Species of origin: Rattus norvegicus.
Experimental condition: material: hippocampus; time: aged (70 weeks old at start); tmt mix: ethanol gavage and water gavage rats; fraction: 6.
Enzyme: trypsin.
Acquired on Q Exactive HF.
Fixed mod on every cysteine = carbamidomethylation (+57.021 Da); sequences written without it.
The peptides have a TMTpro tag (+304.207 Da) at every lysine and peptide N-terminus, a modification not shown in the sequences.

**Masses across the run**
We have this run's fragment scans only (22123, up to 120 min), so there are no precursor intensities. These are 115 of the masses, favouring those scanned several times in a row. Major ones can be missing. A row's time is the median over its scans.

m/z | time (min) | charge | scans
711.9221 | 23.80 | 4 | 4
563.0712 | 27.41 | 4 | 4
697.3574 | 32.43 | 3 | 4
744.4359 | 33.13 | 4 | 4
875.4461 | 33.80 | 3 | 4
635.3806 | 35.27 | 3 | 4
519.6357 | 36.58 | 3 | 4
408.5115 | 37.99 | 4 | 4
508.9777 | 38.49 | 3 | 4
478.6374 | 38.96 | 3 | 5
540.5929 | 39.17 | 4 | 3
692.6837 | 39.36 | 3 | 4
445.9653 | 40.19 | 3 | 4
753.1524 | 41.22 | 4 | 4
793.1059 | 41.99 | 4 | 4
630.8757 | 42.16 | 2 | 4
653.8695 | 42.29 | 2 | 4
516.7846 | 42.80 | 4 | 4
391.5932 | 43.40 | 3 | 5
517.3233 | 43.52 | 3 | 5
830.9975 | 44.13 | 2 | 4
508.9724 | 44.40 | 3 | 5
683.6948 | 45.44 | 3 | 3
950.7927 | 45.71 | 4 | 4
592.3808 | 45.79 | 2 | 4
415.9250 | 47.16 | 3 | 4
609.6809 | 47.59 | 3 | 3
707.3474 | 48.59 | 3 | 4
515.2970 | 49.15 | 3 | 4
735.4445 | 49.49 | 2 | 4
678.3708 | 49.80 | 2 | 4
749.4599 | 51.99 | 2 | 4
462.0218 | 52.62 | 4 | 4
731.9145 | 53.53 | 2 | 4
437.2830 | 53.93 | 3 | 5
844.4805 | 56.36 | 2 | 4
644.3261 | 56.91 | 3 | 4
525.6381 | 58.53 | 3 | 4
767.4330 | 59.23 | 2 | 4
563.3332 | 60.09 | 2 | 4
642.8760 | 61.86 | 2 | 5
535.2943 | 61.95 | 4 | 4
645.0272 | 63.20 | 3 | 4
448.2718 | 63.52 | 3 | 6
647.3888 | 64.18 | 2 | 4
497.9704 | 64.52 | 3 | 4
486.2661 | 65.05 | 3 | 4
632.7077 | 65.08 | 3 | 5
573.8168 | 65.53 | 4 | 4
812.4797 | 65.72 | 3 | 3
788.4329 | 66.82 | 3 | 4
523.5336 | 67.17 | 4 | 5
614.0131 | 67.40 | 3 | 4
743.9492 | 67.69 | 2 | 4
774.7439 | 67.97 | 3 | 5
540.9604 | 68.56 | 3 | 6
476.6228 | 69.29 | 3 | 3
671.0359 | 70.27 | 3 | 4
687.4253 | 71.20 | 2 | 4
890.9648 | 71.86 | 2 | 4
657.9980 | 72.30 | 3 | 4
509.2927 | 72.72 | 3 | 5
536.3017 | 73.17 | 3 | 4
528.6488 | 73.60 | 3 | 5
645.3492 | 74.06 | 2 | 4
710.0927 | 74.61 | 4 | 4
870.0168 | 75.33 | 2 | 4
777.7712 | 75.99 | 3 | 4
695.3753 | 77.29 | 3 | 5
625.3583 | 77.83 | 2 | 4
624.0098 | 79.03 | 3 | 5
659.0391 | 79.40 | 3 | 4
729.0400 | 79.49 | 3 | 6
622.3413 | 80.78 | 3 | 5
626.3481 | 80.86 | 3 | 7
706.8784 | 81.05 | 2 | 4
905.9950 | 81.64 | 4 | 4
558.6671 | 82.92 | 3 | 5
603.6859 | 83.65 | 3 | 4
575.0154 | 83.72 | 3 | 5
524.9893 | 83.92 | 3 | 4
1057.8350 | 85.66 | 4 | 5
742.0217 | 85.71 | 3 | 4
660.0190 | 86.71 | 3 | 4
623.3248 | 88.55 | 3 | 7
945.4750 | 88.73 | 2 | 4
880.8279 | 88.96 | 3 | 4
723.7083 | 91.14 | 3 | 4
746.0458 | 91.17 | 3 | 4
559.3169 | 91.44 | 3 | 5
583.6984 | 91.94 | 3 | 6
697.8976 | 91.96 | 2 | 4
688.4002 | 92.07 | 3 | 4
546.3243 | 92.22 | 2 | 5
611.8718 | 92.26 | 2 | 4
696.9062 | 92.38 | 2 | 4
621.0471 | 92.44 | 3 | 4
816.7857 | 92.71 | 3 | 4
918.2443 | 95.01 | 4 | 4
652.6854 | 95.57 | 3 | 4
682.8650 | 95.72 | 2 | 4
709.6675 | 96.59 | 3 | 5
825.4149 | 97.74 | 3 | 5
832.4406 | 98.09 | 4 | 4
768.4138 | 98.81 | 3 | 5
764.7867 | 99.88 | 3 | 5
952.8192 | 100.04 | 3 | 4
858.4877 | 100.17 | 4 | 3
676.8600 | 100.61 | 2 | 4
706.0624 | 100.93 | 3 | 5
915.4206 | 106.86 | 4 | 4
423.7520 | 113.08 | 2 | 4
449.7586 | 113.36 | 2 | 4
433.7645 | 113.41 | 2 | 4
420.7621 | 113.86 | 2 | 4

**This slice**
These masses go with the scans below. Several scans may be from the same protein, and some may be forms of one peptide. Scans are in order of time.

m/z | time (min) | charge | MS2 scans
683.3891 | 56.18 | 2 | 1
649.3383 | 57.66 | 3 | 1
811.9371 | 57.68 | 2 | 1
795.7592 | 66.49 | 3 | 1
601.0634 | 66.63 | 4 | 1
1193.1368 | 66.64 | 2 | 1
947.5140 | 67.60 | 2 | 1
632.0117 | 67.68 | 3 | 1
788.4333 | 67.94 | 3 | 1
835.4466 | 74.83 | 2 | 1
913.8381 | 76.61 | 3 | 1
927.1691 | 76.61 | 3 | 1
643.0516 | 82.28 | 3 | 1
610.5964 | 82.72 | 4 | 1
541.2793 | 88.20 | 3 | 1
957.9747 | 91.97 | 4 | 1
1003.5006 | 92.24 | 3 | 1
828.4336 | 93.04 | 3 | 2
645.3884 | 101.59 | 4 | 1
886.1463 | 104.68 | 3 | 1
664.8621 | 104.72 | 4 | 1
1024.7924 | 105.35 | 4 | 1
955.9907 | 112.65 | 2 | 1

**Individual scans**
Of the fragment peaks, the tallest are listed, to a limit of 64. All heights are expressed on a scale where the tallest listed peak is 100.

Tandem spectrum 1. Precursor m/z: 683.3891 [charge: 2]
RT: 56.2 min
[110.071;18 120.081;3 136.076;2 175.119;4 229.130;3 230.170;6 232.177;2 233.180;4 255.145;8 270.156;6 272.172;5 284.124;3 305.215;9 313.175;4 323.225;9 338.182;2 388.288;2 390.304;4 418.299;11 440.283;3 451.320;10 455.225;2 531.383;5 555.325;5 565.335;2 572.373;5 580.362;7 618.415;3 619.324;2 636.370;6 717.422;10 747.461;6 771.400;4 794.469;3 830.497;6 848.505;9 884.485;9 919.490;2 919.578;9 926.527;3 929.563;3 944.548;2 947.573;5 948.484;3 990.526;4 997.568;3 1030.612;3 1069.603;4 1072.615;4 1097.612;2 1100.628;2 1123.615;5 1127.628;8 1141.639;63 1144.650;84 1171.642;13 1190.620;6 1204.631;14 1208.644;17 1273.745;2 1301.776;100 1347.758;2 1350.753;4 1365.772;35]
Putative peptide: LLSETVM[Oxidation]PR
Estimated probability: 90%
Also possible: none close
Protein: Catenin alpha-2 (Ctnna2, A0ABK0LEF9)
Peak annotations: 175.119 y1, 272.172 y2, 619.324 y5, 948.484 y8, 418.299 b1, 531.383 b2, 618.415 b3, 747.461 b4, 848.505 b5, 947.573 b6, 255.145 y2-NH3, 555.325 y5-CH4SO, 771.400 y7-CH4SO, 884.485 y8-CH4SO, 830.497 b5-H2O, 929.563 b6-H2O, 1030.612 b7-CH4SO, 390.304 a1, 919.578 a6, 1365.772 precursor, 305.215 intact tag

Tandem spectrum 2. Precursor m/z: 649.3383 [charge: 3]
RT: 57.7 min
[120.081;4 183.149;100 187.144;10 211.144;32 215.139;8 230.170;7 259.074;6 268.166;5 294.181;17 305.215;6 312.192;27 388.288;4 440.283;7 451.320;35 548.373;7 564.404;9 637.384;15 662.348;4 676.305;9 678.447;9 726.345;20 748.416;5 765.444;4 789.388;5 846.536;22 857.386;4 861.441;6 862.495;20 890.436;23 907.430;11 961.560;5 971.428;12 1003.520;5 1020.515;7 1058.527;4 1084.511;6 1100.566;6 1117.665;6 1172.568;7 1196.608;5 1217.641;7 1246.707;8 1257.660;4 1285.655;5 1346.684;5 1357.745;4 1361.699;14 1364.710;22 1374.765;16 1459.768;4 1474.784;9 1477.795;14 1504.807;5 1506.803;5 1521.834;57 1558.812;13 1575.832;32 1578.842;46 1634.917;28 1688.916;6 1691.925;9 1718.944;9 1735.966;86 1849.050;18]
Putative peptide: Q[Ammonia-loss]M[Oxidation]YMNLPQGEK
Estimated probability: 35%
Also possible: none close
Protein: Glutamine synthetase (Glul, P09606), if the peptide is right
Peak annotations: 451.320 y1, 637.384 y3, 765.444 y4, 862.495 y5, 726.345 b3, 857.386 b4, 971.428 b5, 1084.511 b6, 748.416 y4-NH3, 662.348 b3-CH4SO, 907.430 b5-CH4SO, 1020.515 b6-CH4SO, 305.215 intact tag

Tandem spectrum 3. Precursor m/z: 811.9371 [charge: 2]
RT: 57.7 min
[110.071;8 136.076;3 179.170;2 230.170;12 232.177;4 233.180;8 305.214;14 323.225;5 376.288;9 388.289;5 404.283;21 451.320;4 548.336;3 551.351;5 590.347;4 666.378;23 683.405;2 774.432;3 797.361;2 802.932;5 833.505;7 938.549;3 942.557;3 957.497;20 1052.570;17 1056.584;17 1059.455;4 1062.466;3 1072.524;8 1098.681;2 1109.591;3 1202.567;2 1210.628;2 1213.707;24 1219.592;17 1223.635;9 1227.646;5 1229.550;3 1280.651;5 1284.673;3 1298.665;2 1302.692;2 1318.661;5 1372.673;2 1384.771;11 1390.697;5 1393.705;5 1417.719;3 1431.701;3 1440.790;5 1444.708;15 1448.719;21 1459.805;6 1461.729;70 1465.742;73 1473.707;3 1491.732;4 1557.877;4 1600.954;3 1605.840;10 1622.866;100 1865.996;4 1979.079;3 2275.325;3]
Putative peptide: VFDKDGNGY
Estimated probability: 99%
Also possible: none close
Protein: Calmodulin-1 (Calm1, P0DP29)
Peak annotations: 957.497 y6, 1072.524 y7, 1219.592 y8, 404.283 b1, 551.351 b2, 666.378 b3, 1098.681 b4, 1213.707 b5, 1384.771 b7, 1202.567 y8-NH3, 376.288 a1, 802.932 precursor-H2O^2, 1622.866 precursor, 136.076 imm Y, 305.214 intact tag

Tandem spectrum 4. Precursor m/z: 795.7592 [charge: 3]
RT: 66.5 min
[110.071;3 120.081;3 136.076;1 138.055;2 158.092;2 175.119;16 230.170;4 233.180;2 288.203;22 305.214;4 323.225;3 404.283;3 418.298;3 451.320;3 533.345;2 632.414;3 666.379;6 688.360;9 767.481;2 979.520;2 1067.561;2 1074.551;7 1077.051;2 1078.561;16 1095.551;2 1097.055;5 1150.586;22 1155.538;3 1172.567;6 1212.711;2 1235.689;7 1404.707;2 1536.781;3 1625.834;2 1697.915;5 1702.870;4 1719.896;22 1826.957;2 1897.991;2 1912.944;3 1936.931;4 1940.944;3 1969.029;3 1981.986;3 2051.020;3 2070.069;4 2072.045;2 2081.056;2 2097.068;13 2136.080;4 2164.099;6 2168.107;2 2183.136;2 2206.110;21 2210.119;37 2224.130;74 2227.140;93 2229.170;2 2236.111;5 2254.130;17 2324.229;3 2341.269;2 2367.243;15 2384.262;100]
Putative peptide: VFDKDGNGYISAAELR + a sodium ion in place of a proton (+21.982 Da) (site open)
Estimated probability: 90%
Also possible: none close
Protein: Calmodulin-1 (Calm1, P0DP29)
Peak annotations: 175.119 y1, 288.203 y2, 979.520 y9, 1150.586 y11, 1697.915 y13, 1981.986 y15, 404.283 b1, 688.360 b3, 1235.689 b5, 1826.957 b11, 1897.991 b12, 1969.029 b13, 158.092 y1-NH3, 533.345 b2-H2O, 2081.056 b14-NH3, 120.081 imm F, 136.076 imm Y, 305.214 intact tag

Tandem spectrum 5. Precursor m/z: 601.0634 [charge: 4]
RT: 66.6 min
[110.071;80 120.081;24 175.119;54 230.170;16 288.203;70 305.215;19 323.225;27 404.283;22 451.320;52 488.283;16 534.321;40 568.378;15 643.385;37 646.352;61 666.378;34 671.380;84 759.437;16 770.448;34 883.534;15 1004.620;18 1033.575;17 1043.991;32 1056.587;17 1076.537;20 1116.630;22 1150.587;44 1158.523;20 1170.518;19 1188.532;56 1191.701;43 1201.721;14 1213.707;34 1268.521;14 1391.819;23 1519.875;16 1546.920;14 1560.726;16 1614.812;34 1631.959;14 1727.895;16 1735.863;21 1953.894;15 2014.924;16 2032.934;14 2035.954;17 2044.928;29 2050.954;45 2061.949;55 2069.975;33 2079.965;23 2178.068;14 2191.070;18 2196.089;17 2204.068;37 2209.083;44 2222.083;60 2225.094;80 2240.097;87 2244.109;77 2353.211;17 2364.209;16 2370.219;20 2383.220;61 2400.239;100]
Compared with scan 4, this peptide measures about 15.97 Da heavier. Shared peaks include scan 4's b1, y1, y2 and y11.
Putative peptide: VFDKDGNGYISAAELR and a calcium ion in place of two protons (+37.947 Da), position not fixed by the fragments
Estimated probability: 90%
Also possible: none close
Protein: Calmodulin-1 (Calm1, P0DP29)
Peak annotations: 175.119 y1, 288.203 y2, 488.283 y4, 646.352 y6, 759.437 y7, 1150.587 y11, 1735.863 y13, 404.283 b1, 666.378 b3, 1076.537 y10-NH3, 120.081 imm F, 305.215 intact tag

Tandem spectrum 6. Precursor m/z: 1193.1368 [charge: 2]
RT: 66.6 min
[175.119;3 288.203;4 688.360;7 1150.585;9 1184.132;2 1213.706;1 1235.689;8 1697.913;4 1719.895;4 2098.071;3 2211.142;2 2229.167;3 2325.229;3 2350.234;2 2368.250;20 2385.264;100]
Putative peptide: VFDKDGNGYISAAELR + a sodium ion in place of a proton (+21.982 Da) (site open)
Estimated probability: 40%
Also possible: none close
Protein: Calmodulin-1 (Calm1, P0DP29), if the peptide is right
Peak annotations: 175.119 y1, 288.203 y2, 1150.585 y11, 1697.913 y13, 688.360 b3, 1235.689 b5, 2098.071 b14, 2211.142 b15, 1184.132 precursor-H2O^2, 2385.264 precursor

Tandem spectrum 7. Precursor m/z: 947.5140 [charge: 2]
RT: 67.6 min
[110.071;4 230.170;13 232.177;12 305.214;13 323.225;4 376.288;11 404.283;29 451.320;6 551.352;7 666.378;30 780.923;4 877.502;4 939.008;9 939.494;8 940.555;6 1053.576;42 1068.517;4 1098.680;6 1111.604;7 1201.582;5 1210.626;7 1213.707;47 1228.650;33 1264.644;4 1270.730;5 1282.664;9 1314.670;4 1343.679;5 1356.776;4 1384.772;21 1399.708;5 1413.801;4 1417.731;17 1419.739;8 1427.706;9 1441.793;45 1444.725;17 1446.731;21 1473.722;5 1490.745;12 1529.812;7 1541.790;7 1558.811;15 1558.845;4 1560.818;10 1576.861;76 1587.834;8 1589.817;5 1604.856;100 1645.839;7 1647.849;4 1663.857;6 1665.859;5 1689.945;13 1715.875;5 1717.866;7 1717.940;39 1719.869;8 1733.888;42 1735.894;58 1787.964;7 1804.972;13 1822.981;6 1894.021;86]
Compared with scan 3, this peptide measures about 271.15 Da heavier. Recurring here: scan 3's b1, b2, b3, b4, b5 and b7. Shifted by that mass: that scan's y6 to 1228.650 (y9 here), y7 to 1343.679 (y10 here), y8 to 1490.745 (y11 here).
Putative peptide: VFDKDGNGYISA
Estimated probability: 99%
Also possible: none close
Protein: Calmodulin-1 (Calm1, P0DP29)
Peak annotations: 1228.650 y9, 1343.679 y10, 1490.745 y11, 404.283 b1, 551.352 b2, 666.378 b3, 1098.680 b4, 1213.707 b5, 1270.730 b6, 1384.772 b7, 1441.793 b8, 1604.856 b9, 1717.940 b10, 1804.972 b11, 1473.722 y11-NH3, 1587.834 b9-NH3, 376.288 a1, 1356.776 a7, 1413.801 a8, 1576.861 a9, 1689.945 a10, 939.008 precursor-NH3^2, 1894.021 precursor, 305.214 intact tag

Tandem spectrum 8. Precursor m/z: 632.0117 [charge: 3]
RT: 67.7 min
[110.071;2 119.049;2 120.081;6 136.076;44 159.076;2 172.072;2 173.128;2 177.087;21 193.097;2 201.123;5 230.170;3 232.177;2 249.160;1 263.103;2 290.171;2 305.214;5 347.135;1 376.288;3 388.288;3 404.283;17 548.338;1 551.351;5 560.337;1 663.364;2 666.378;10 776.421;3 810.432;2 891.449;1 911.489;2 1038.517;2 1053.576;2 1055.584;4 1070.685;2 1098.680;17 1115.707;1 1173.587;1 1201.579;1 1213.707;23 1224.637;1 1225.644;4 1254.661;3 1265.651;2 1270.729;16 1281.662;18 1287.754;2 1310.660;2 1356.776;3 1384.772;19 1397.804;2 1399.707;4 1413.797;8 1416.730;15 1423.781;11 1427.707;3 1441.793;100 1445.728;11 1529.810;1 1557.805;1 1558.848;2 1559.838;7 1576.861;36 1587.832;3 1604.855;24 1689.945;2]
Same neutral mass as scan 7, in a different charge state and at about the same time. Shared peaks include scan 7's b2, b3, b4, b5, b6, b7, b8 and b9.
Putative peptide: VFDKDGNGYISA
Estimated probability: 99%
Also possible: none close
Protein: Calmodulin-1 (Calm1, P0DP29)
Peak annotations: 177.087 y2, 290.171 y3, 404.283 b1, 551.351 b2, 666.378 b3, 1098.680 b4, 1213.707 b5, 1270.729 b6, 1384.772 b7, 1441.793 b8, 1604.855 b9, 159.076 y2-H2O, 1423.781 b8-H2O, 1587.832 b9-NH3, 376.288 a1, 1070.685 a4, 1356.776 a7, 1413.797 a8, 1576.861 a9, 172.072 int(GN), 173.128 int(IS-CO), 201.123 int(IS), 263.103 int(FD), 548.338 int(DK), 663.364 int(DKD), 810.432 int(FDKD), 120.081 imm F, 136.076 imm Y, 305.214 intact tag

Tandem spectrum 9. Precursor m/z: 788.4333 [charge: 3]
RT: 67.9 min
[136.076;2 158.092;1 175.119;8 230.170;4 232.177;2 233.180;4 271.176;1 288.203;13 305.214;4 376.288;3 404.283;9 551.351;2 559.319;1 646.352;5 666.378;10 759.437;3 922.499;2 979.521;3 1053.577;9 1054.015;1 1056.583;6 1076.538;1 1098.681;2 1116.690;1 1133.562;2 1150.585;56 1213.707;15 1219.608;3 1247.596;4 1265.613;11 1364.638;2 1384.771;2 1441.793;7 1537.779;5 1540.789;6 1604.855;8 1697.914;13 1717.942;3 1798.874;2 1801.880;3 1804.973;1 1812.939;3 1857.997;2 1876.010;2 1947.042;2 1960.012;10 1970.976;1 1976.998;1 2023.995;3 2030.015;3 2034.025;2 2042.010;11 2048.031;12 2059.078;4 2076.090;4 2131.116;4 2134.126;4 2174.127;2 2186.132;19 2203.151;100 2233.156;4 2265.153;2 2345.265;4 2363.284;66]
Compared with scan 4, the neutral mass is about 21.98 Da lighter. The peaks in common include scan 4's b1, y1, y2, y9, y11 and y13. Shifted by that mass: that scan's b3 to 666.378, b5 to 1213.707, b11 to 1804.973, b12 to 1876.010, b13 to 1947.042.
Putative peptide: VFDKDGNGYISAAELR
Estimated probability: 99%
Also possible: none close
Protein: Calmodulin-1 (Calm1, P0DP29)
Peak annotations: 175.119 y1, 288.203 y2, 559.319 y5, 646.352 y6, 759.437 y7, 922.499 y8, 979.521 y9, 1150.585 y11, 1265.613 y12, 1697.914 y13, 1812.939 y14, 1960.012 y15, 404.283 b1, 551.351 b2, 666.378 b3, 1098.681 b4, 1213.707 b5, 1384.771 b7, 1441.793 b8, 1604.855 b9, 1717.942 b10, 1804.973 b11, 1876.010 b12, 1947.042 b13, 2076.090 b14, 158.092 y1-NH3, 271.176 y2-NH3, 1076.538 y10-NH3, 1133.562 y11-NH3, 1247.596 y12-H2O, 1857.997 b12-H2O, 2059.078 b14-NH3, 376.288 a1, 2363.284 precursor, 136.076 imm Y, 305.214 intact tag

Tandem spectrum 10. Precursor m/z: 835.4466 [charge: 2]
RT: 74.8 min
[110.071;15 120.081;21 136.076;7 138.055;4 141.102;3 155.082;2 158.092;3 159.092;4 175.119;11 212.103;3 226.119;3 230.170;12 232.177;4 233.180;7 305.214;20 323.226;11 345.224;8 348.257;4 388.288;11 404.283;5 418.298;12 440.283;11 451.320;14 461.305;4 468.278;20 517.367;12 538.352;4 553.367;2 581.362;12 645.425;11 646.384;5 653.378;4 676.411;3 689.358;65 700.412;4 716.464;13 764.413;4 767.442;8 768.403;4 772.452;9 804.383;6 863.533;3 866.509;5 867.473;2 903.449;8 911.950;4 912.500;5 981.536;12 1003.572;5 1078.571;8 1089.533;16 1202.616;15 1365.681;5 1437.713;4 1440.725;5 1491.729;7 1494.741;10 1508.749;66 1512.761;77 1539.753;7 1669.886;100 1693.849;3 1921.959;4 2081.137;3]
Putative peptide: YIWVDGTGEGLR
Estimated probability: 99%
Also possible: none close
Protein: Glutamine synthetase (Glul, P09606)
Peak annotations: 175.119 y1, 345.224 y3, 689.358 y7, 804.383 y8, 903.449 y9, 1089.533 y10, 1202.616 y11, 468.278 b1, 581.362 b2, 767.442 b3, 866.509 b4, 981.536 b5, 158.092 y1-NH3, 440.283 a1, 553.367 a2, 1669.886 precursor, 136.076 imm Y, 159.092 imm W, 305.214 intact tag

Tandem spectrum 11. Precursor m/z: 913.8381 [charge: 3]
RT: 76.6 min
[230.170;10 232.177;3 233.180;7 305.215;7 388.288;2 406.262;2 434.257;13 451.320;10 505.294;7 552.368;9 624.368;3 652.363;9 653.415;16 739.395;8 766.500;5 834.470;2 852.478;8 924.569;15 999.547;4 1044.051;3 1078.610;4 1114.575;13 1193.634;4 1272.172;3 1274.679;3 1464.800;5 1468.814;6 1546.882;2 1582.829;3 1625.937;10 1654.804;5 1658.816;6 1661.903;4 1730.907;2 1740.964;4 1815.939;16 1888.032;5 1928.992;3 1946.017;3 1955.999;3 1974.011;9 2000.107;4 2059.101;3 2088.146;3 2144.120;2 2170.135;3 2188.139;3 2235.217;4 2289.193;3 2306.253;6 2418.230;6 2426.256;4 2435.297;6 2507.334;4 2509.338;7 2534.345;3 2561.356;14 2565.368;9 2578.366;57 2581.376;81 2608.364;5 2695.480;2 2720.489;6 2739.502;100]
Putative peptide: EAFSLFDKDGD[Dehydrated]GTITTK
Estimated probability: 85%
Also possible: none close
Protein: Calmodulin-1 (Calm1, P0DP29)
Peak annotations: 451.320 y1, 552.368 y2, 653.415 y3, 766.500 y4, 924.569 y6, 1078.610 y8, 1193.634 y9, 1625.937 y10, 1740.964 y11, 1888.032 y12, 2088.146 y14, 2235.217 y15, 2306.253 y16, 434.257 b1, 505.294 b2, 652.363 b3, 739.395 b4, 852.478 b5, 999.547 b6, 1114.575 b7, 1546.882 b8, 1661.903 b9, 1815.939 b11, 1974.011 b13, 1044.051 b14^2, 2188.139 b15, 2289.193 b16, 834.470 b5-H2O, 1955.999 b13-H2O, 2170.135 b15-H2O, 406.262 a1, 624.368 a3, 1946.017 a13, 2739.502 precursor, 305.215 intact tag

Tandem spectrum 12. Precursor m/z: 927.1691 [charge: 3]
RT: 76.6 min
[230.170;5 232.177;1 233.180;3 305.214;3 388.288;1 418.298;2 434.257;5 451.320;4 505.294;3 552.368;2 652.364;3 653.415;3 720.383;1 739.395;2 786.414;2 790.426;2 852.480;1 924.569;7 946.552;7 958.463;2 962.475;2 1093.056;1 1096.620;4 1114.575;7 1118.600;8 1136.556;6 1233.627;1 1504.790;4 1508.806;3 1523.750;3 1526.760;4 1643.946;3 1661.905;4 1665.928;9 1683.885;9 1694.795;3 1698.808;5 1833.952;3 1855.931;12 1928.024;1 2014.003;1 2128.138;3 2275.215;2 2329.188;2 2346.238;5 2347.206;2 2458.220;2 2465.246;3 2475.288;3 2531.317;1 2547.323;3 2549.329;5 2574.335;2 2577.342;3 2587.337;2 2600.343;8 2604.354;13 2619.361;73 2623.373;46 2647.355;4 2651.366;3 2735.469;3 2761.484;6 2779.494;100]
Relative to scan 11, this peptide measures about 39.99 Da heavier. Recurring here: scan 11's b3, b4, b5, b7, y1, y2, y3 and y6. Shifted by that mass: that scan's b11 to 1855.931, b13 to 2014.003, b16 to 2329.188, y9 to 1233.627, y10 to 1665.928.
Putative peptide: EAFSLFDKDGDGTITTK with a sodium ion in place of a proton (+21.982 Da); the site is not settled
Estimated probability: 90%
Also possible: none close
Protein: Calmodulin-1 (Calm1, P0DP29)
Peak annotations: 451.320 y1, 552.368 y2, 653.415 y3, 924.569 y6, 1096.620 y8, 1233.627 y9, 1665.928 y10, 1928.024 y12, 2128.138 y14, 2275.215 y15, 2346.238 y16, 434.257 b1, 505.294 b2, 652.364 b3, 739.395 b4, 852.480 b5, 1114.575 b7, 1683.885 b9, 1855.931 b11, 2014.003 b13, 2329.188 b16, 2779.494 precursor, 305.214 intact tag

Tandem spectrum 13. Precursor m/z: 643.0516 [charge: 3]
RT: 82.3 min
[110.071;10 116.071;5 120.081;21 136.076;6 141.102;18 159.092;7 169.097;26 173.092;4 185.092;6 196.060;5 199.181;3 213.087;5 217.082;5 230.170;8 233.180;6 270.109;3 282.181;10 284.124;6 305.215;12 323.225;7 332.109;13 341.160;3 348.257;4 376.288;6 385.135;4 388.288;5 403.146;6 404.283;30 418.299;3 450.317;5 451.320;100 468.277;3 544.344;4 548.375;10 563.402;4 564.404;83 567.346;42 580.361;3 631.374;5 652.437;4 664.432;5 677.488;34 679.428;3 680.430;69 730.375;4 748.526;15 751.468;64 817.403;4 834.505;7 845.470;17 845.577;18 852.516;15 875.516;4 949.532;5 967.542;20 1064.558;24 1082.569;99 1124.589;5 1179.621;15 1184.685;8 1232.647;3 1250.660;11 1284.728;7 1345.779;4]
Putative peptide: VYLATDDPALLK
Estimated probability: 99%
Also possible: none close
Protein: Alpha-(1,6)-fucosyltransferase (Fut8, Q6EV76)
Peak annotations: 451.320 y1, 564.404 y2, 677.488 y3, 748.526 y4, 845.577 y5, 404.283 b1, 567.346 b2, 680.430 b3, 751.468 b4, 852.516 b5, 967.542 b6, 1082.569 b7, 1179.621 b8, 1250.660 b9, 834.505 b5-H2O, 949.532 b6-H2O, 1064.558 b7-H2O, 1232.647 b9-H2O, 376.288 a1, 652.437 a3, 141.102 int(PA-CO), 169.097 int(PA), 173.092 int(AT), 185.092 int(DP-CO), 213.087 int(DP), 217.082 int(TD), 282.181 int(PAL), 284.124 int(DPA), 332.109 int(TDD), 403.146 int(ATDD), 136.076 imm Y, 305.215 intact tag

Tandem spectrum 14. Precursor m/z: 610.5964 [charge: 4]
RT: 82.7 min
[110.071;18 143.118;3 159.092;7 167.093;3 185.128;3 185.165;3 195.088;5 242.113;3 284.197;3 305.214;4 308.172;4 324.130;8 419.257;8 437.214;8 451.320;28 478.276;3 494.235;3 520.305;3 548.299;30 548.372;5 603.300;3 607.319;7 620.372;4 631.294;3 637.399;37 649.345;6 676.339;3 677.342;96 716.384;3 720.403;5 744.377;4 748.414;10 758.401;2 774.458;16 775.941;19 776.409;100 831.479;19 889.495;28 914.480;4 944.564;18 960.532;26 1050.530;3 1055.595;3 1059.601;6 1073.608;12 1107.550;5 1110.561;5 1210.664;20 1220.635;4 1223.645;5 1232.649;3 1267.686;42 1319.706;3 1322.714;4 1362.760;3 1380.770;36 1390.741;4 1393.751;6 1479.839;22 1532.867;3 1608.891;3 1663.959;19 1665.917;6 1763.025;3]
Putative peptide: NEEVLAVLGHELGHWK
Estimated probability: 99%
Also possible: none close
Protein: CAAX prenyl protease (Zmpste24, A6IS04)
Peak annotations: 451.320 y1, 637.399 y2, 774.458 y3, 831.479 y4, 944.564 y5, 1073.608 y6, 1210.664 y7, 1267.686 y8, 1380.770 y9, 1479.839 y10, 775.941 y11^2, 1663.959 y12, 1763.025 y13, 419.257 b1, 548.299 b2, 677.342 b3, 776.409 b4, 889.495 b5, 960.532 b6, 1059.601 b7, 748.414 b11^2, 1608.891 b12, 1665.917 b13, 620.372 y2-NH3, 1055.595 y6-H2O, 1362.760 y9-H2O, 1532.867 y11-H2O, 758.401 b4-H2O, 520.305 a2, 649.345 a3, 167.093 int(GH-CO), 185.128 int(LA), 195.088 int(GH), 284.197 int(VLA), 308.172 int(LGH), 324.130 int(GHE), 437.214 int(LGHE), 110.071 imm H, 159.092 imm W, 305.214 intact tag

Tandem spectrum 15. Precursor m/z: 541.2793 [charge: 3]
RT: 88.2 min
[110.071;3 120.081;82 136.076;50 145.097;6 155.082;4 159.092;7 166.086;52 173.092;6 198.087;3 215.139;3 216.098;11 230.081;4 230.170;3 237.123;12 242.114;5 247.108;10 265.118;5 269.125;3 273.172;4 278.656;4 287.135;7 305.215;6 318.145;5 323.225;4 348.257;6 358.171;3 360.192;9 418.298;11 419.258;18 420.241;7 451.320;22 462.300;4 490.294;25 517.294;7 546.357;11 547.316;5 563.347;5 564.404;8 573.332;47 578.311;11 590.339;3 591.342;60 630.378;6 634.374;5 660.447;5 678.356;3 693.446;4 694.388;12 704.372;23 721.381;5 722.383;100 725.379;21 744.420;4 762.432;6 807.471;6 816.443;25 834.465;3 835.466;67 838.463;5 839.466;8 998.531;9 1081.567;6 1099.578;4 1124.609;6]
Putative peptide: NATMLYTASQAF
Estimated probability: 99%
Also possible: none close
Protein: Catenin alpha-2 (Ctnna2, A0ABK0LEF9)
Peak annotations: 166.086 y1, 237.123 y2, 419.258 b1, 490.294 b2, 591.342 b3, 722.383 b4, 835.466 b5, 998.531 b6, 1099.578 b7, 573.332 b3-H2O, 704.372 b4-H2O, 1081.567 b7-H2O, 462.300 a2, 563.347 a3, 694.388 a4, 807.471 a5, 145.097 int(AT-CO), 155.082 int(AT-H2O), 173.092 int(AT), 198.087 int(SQ-H2O), 216.098 int(SQ), 247.108 int(YT-H2O), 265.118 int(YT), 269.125 int(ASQ-H2O), 287.135 int(ASQ), 358.171 int(ASQA), 120.081 imm F, 136.076 imm Y, 305.215 intact tag

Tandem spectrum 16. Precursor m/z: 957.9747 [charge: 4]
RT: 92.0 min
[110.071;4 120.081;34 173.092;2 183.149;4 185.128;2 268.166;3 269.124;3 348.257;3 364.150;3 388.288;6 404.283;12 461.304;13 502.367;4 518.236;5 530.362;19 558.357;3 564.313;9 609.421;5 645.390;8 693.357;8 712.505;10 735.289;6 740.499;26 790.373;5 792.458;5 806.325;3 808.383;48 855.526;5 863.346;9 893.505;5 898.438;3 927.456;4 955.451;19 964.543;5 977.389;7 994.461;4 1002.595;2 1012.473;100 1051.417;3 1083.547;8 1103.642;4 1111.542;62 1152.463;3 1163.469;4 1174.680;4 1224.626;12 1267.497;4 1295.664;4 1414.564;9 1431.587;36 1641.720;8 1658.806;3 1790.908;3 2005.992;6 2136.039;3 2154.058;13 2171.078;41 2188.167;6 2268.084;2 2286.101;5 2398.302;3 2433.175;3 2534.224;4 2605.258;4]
Putative peptide: VCEDFGVIATFDPKPIPGNWNGAGCHTNF
Estimated probability: 99%
Also possible: none close
Protein: Glutamine synthetase (Glul, P09606)
Peak annotations: 518.236 y4, 735.289 y6, 806.325 y7, 863.346 y8, 977.389 y9, 1163.469 y10, 1431.587 y13, 1641.720 y15, 2171.078 y17, 2286.101 y18, 2433.175 y19, 2534.224 y20, 2605.258 y21, 404.283 b1, 564.313 b2, 693.357 b3, 808.383 b4, 955.451 b5, 1012.473 b6, 1111.542 b7, 1224.626 b8, 1295.664 b9, 1658.806 b12, 2188.167 b14, 2398.302 b16, 364.150 y3-NH3, 1414.564 y13-NH3, 2154.058 y17-NH3, 2268.084 y18-H2O, 790.373 b4-H2O, 994.461 b6-H2O, 927.456 a5, 1083.547 a7, 173.092 int(AT), 185.128 int(IA), 268.166 int(IPG), 269.124 int(PGN), 502.367 int(PK-CO), 530.362 int(PK), 645.390 int(DPK), 740.499 int(PKPI), 792.458 int(FDPK), 110.071 imm H, 120.081 imm F

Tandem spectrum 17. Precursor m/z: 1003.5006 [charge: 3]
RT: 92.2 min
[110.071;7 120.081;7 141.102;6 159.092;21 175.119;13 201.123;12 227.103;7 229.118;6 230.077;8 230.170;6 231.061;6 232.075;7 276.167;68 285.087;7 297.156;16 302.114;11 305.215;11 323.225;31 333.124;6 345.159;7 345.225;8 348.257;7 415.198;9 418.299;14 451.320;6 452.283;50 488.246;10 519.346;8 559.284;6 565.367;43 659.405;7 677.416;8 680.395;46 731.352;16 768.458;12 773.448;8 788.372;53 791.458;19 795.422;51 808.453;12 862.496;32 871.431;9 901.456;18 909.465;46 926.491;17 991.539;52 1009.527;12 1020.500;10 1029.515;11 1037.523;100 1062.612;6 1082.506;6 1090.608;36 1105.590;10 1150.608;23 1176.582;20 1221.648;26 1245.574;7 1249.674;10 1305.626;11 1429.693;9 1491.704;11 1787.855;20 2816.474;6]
Putative peptide: ITGTNAEVMPAQWEFQIGPCEGIR
Estimated probability: 99%
Also possible: none close
Protein: Glutamine synthetase (Glul, P09606)
Peak annotations: 175.119 y1, 345.225 y3, 731.352 y6, 788.372 y7, 901.456 y8, 1029.515 y9, 1176.582 y10, 1305.626 y11, 1491.704 y12, 1787.855 y15, 1245.574 y22^2, 418.299 b1, 519.346 b2, 677.416 b4, 791.458 b5, 862.496 b6, 991.539 b7, 1090.608 b8, 1221.648 b9, 659.405 b4-H2O, 773.448 b5-H2O, 1062.612 a8, 297.156 int(PAQ), 120.081 imm F, 159.092 imm W, 305.215 intact tag

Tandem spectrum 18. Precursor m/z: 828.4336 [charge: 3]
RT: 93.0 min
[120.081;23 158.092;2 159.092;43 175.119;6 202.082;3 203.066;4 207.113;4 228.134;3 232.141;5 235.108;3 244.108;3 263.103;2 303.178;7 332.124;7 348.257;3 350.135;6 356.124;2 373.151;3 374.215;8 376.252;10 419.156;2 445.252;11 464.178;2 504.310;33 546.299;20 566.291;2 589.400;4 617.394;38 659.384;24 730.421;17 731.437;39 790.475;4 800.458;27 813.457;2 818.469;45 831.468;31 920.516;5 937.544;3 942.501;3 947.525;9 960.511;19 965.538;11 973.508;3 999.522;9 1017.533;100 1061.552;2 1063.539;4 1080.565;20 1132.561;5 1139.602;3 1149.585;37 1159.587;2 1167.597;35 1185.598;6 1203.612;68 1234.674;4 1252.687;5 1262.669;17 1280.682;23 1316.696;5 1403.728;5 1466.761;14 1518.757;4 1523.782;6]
Putative peptide: AQINSFDSLWGETALTAAAGR
Estimated probability: 99%
Also possible: none close
Protein: Protein TANC2 (Tanc2, F1LTE0)
Peak annotations: 175.119 y1, 232.141 y2, 303.178 y3, 374.215 y4, 445.252 y5, 546.299 y6, 659.384 y7, 730.421 y8, 831.468 y9, 960.511 y10, 1017.533 y11, 1203.612 y12, 1316.696 y13, 1403.728 y14, 1518.757 y15, 376.252 b1, 504.310 b2, 617.394 b3, 731.437 b4, 818.469 b5, 965.538 b6, 1080.565 b7, 1167.597 b8, 1280.682 b9, 1466.761 b10, 1523.782 b11, 158.092 y1-NH3, 813.457 y9-H2O, 942.501 y10-H2O, 999.522 y11-H2O, 1185.598 y12-H2O, 800.458 b5-H2O, 947.525 b6-H2O, 1063.539 b7-NH3, 1149.585 b8-H2O, 1262.669 b9-H2O, 348.257 a1, 589.400 a3, 790.475 a5, 937.544 a6, 1139.602 a8, 1252.687 a9, 202.082 int(NS), 203.066 int(DS), 207.113 int(SF-CO), 228.134 int(IN), 235.108 int(SF), 244.108 int(WG), 263.103 int(FD), 332.124 int(SFD-H2O), 350.135 int(SFD), 373.151 int(WGE), 464.178 int(NSFD), 120.081 imm F, 159.092 imm W

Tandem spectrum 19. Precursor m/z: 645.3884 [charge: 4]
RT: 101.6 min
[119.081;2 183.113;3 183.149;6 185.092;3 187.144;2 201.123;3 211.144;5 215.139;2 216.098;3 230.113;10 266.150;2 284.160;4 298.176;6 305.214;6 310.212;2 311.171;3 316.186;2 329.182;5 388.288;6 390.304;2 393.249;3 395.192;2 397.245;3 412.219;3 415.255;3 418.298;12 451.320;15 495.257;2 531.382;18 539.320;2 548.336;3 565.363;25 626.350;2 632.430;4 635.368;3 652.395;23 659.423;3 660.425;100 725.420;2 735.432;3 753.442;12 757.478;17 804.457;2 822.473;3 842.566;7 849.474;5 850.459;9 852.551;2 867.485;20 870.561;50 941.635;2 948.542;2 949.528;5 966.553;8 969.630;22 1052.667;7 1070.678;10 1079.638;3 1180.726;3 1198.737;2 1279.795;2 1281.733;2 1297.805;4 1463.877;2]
Putative peptide: LLEPLVTQVTTLVNTSNK
Estimated probability: 99%
Also possible: none close
Protein: Catenin alpha-2 (Ctnna2, A0ABK0LEF9)
Peak annotations: 451.320 y1, 565.363 y2, 652.395 y3, 753.442 y4, 867.485 y5, 966.553 y6, 1079.638 y7, 1281.733 y9, 418.298 b1, 531.382 b2, 660.425 b3, 757.478 b4, 870.561 b5, 969.630 b6, 1070.678 b7, 1198.737 b8, 1297.805 b9, 548.336 y2-NH3, 635.368 y3-NH3, 735.432 y4-H2O, 849.474 y5-H2O, 850.459 y5-NH3, 948.542 y6-H2O, 949.528 y6-NH3, 852.551 b5-H2O, 1052.667 b7-H2O, 1180.726 b8-H2O, 1279.795 b9-H2O, 390.304 a1, 632.430 a3, 842.566 a5, 941.635 a6, 183.113 int(VT-H2O), 183.149 int(PL-CO), 187.144 int(TL-CO), 201.123 int(VT), 211.144 int(PL), 215.139 int(TL), 216.098 int(NT), 230.113 int(TQ), 298.176 int(TTL-H2O), 310.212 int(PLV), 311.171 int(VTQ-H2O), 316.186 int(TTL), 329.182 int(VTQ), 415.255 int(VTTL), 539.320 int(PLVTQ), 305.214 intact tag

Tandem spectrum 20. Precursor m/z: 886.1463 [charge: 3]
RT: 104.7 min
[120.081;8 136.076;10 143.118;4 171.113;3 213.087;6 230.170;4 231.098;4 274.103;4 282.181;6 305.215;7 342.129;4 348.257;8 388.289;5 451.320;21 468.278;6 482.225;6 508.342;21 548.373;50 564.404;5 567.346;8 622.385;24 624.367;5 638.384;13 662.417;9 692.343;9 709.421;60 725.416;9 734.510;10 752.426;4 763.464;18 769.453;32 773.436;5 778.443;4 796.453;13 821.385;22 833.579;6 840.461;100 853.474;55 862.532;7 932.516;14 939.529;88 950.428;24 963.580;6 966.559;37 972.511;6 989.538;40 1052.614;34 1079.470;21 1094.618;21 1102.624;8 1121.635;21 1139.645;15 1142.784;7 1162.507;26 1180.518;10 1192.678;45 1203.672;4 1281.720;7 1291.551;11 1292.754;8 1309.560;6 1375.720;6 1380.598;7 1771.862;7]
Putative peptide: YVAAMVLSAAGDTLGYFNGK
Estimated probability: 99%
Also possible: none close
Protein: ADP-ribosylhydrolase ARH1 (Adprh, Q02589)
Peak annotations: 451.320 y1, 508.342 y2, 622.385 y3, 769.453 y4, 932.516 y5, 989.538 y6, 1102.624 y7, 1203.672 y8, 1375.720 y10, 468.278 b1, 567.346 b2, 638.384 b3, 709.421 b4, 840.461 b5, 939.529 b6, 1052.614 b7, 1139.645 b8, 1281.720 b10, 752.426 y4-NH3, 972.511 y6-NH3, 1121.635 b8-H2O, 1192.678 b9-H2O, 143.118 int(VA-CO), 171.113 int(VA), 274.103 int(GDT), 120.081 imm F, 136.076 imm Y, 305.215 intact tag

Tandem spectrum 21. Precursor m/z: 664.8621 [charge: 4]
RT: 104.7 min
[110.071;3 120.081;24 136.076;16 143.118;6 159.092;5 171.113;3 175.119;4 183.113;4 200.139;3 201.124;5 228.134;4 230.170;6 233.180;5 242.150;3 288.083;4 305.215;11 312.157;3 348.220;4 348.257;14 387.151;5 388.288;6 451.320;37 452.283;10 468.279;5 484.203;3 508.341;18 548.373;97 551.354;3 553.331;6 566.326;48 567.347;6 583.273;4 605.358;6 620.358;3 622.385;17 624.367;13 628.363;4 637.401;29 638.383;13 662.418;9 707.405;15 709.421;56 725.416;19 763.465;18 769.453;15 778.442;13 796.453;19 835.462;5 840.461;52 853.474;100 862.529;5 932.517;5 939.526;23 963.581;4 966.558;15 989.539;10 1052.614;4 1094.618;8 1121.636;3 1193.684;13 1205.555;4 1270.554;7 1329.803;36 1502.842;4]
The same neutral mass as scan 20, in a different charge state and at about the same time. The peaks in common include that scan's b6, b7, y1, y2, y3, y4, y5 and y6.
Putative peptide: YVAAMVLSAAGDTLGYFNGK
Estimated probability: 99%
Also possible: none close
Protein: ADP-ribosylhydrolase ARH1 (Adprh, Q02589)
Peak annotations: 451.320 y1, 508.341 y2, 622.385 y3, 769.453 y4, 932.517 y5, 989.539 y6, 468.279 b1, 567.347 b2, 638.383 b3, 709.421 b4, 840.461 b5, 939.526 b6, 1052.614 b7, 605.358 y3-NH3, 1121.636 b8-H2O, 242.150 int(VAA), 120.081 imm F, 136.076 imm Y, 305.215 intact tag

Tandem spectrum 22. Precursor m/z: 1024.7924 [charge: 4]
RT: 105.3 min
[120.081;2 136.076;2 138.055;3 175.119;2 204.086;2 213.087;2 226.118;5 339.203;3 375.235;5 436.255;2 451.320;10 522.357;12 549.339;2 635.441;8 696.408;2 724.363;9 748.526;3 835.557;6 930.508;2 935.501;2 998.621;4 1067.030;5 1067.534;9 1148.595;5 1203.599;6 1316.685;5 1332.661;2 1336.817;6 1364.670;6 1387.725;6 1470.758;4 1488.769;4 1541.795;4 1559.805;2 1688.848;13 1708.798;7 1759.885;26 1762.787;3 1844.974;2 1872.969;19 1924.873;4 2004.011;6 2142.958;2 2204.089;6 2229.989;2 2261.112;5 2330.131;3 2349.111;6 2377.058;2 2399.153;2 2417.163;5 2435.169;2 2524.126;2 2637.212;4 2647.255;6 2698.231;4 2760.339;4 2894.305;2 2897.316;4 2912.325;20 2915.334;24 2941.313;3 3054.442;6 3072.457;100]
Putative peptide: VSDDTIMHLATAEALMEAGSSPDLPQLYSLLAK
Estimated probability: 99%
Also possible: none close
Protein: ADP-ribosylhydrolase ARH1 (Adprh, Q02589)
Peak annotations: 451.320 y1, 522.357 y2, 635.441 y3, 748.526 y4, 835.557 y5, 998.621 y6, 1336.817 y9, 935.501 b6, 1203.599 b8, 1316.685 b9, 1387.725 b10, 1488.769 b11, 1559.805 b12, 1688.848 b13, 1759.885 b14, 1872.969 b15, 2004.011 b16, 1067.030 b17^2, 2204.089 b18, 2261.112 b19, 2435.169 b21, 2647.255 b23, 2760.339 b24, 1470.758 b11-H2O, 1541.795 b12-H2O, 2330.131 b20-H2O, 2417.163 b21-H2O, 1844.974 a15, 213.087 int(PD), 226.118 int(PQ), 339.203 int(LPQ), 136.076 imm Y, 1067.534 b17^2 M+1

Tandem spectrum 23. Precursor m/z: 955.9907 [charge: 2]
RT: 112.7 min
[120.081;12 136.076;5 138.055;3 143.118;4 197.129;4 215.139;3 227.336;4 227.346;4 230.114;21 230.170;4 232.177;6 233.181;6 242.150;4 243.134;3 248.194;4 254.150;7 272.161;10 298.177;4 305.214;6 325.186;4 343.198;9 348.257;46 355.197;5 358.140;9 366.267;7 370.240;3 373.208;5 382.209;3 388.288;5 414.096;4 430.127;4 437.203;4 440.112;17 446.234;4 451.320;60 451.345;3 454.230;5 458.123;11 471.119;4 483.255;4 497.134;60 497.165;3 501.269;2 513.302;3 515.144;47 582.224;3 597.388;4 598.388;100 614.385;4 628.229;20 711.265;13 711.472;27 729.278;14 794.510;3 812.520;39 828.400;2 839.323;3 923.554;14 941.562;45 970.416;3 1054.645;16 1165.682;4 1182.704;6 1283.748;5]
Putative peptide: none found

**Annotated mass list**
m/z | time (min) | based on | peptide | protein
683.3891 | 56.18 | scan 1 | LLSETVM[Oxidation]PR | Ctnna2
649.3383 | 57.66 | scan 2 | Q[Ammonia-loss]M[Oxidation]YMNLPQGEK (only a guess) | Glul, if the peptide is right
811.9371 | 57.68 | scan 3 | VFDKDGNGY | Calm1
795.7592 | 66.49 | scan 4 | VFDKDGNGYISAAELR, carrying a sodium ion in place of a proton (+21.982 Da) at an undetermined site | Calm1
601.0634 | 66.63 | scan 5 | VFDKDGNGYISAAELR plus a calcium ion in place of two protons (+37.947 Da), site not determined | Calm1
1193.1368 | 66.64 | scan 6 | VFDKDGNGYISAAELR and a sodium ion in place of a proton (+21.982 Da), position not fixed by the fragments (only a guess) | Calm1, if the peptide is right
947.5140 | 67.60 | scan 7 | VFDKDGNGYISA | Calm1
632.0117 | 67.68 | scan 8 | VFDKDGNGYISA | Calm1
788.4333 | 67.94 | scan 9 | VFDKDGNGYISAAELR | Calm1
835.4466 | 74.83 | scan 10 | YIWVDGTGEGLR | Glul
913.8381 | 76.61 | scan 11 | EAFSLFDKDGD[Dehydrated]GTITTK | Calm1
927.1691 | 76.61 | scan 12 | EAFSLFDKDGDGTITTK, carrying a sodium ion in place of a proton (+21.982 Da) at an undetermined site | Calm1
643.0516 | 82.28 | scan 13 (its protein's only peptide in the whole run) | VYLATDDPALLK | Fut8 (rests on one peptide)
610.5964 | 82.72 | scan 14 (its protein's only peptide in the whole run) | NEEVLAVLGHELGHWK | Zmpste24 (rests on one peptide)
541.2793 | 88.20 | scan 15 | NATMLYTASQAF | Ctnna2
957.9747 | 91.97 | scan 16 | VCEDFGVIATFDPKPIPGNWNGAGCHTNF | Glul
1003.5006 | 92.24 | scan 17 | ITGTNAEVMPAQWEFQIGPCEGIR | Glul
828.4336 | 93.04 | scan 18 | AQINSFDSLWGETALTAAAGR | Tanc2
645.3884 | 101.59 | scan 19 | LLEPLVTQVTTLVNTSNK | Ctnna2
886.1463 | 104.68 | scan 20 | YVAAMVLSAAGDTLGYFNGK | Adprh
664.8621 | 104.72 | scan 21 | YVAAMVLSAAGDTLGYFNGK | Adprh
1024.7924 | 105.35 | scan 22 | VSDDTIMHLATAEALMEAGSSPDLPQLYSLLAK | Adprh
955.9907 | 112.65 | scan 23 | unassigned | -

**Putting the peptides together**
- Scans 1, 15 and 19: 3 peptides of Catenin alpha-2 (Ctnna2, A0ABK0LEF9). These scans cover residues 40-57, 229-240 and 589-597 of its 918 residues.
- Scans 3, 4, 5, 7, 8, 9, 11 and 12: 4 peptides of Calmodulin-1 (Calm1, P0DP29). These scans cover residues 15-31 and 92-107 of its 149 residues. Scan 6 may belong here too.
- Scans 10, 16 and 17: 3 peptides of Glutamine synthetase (Glul, P09606). These scans cover residues 30-41, 190-213 and 228-256 of its 373 residues. Scan 2 may belong here too.
- Scans 20, 21 and 22: 2 peptides of ADP-ribosylhydrolase ARH1 (Adprh, Q02589). These scans cover residues 9-28 and 58-90 of its 362 residues.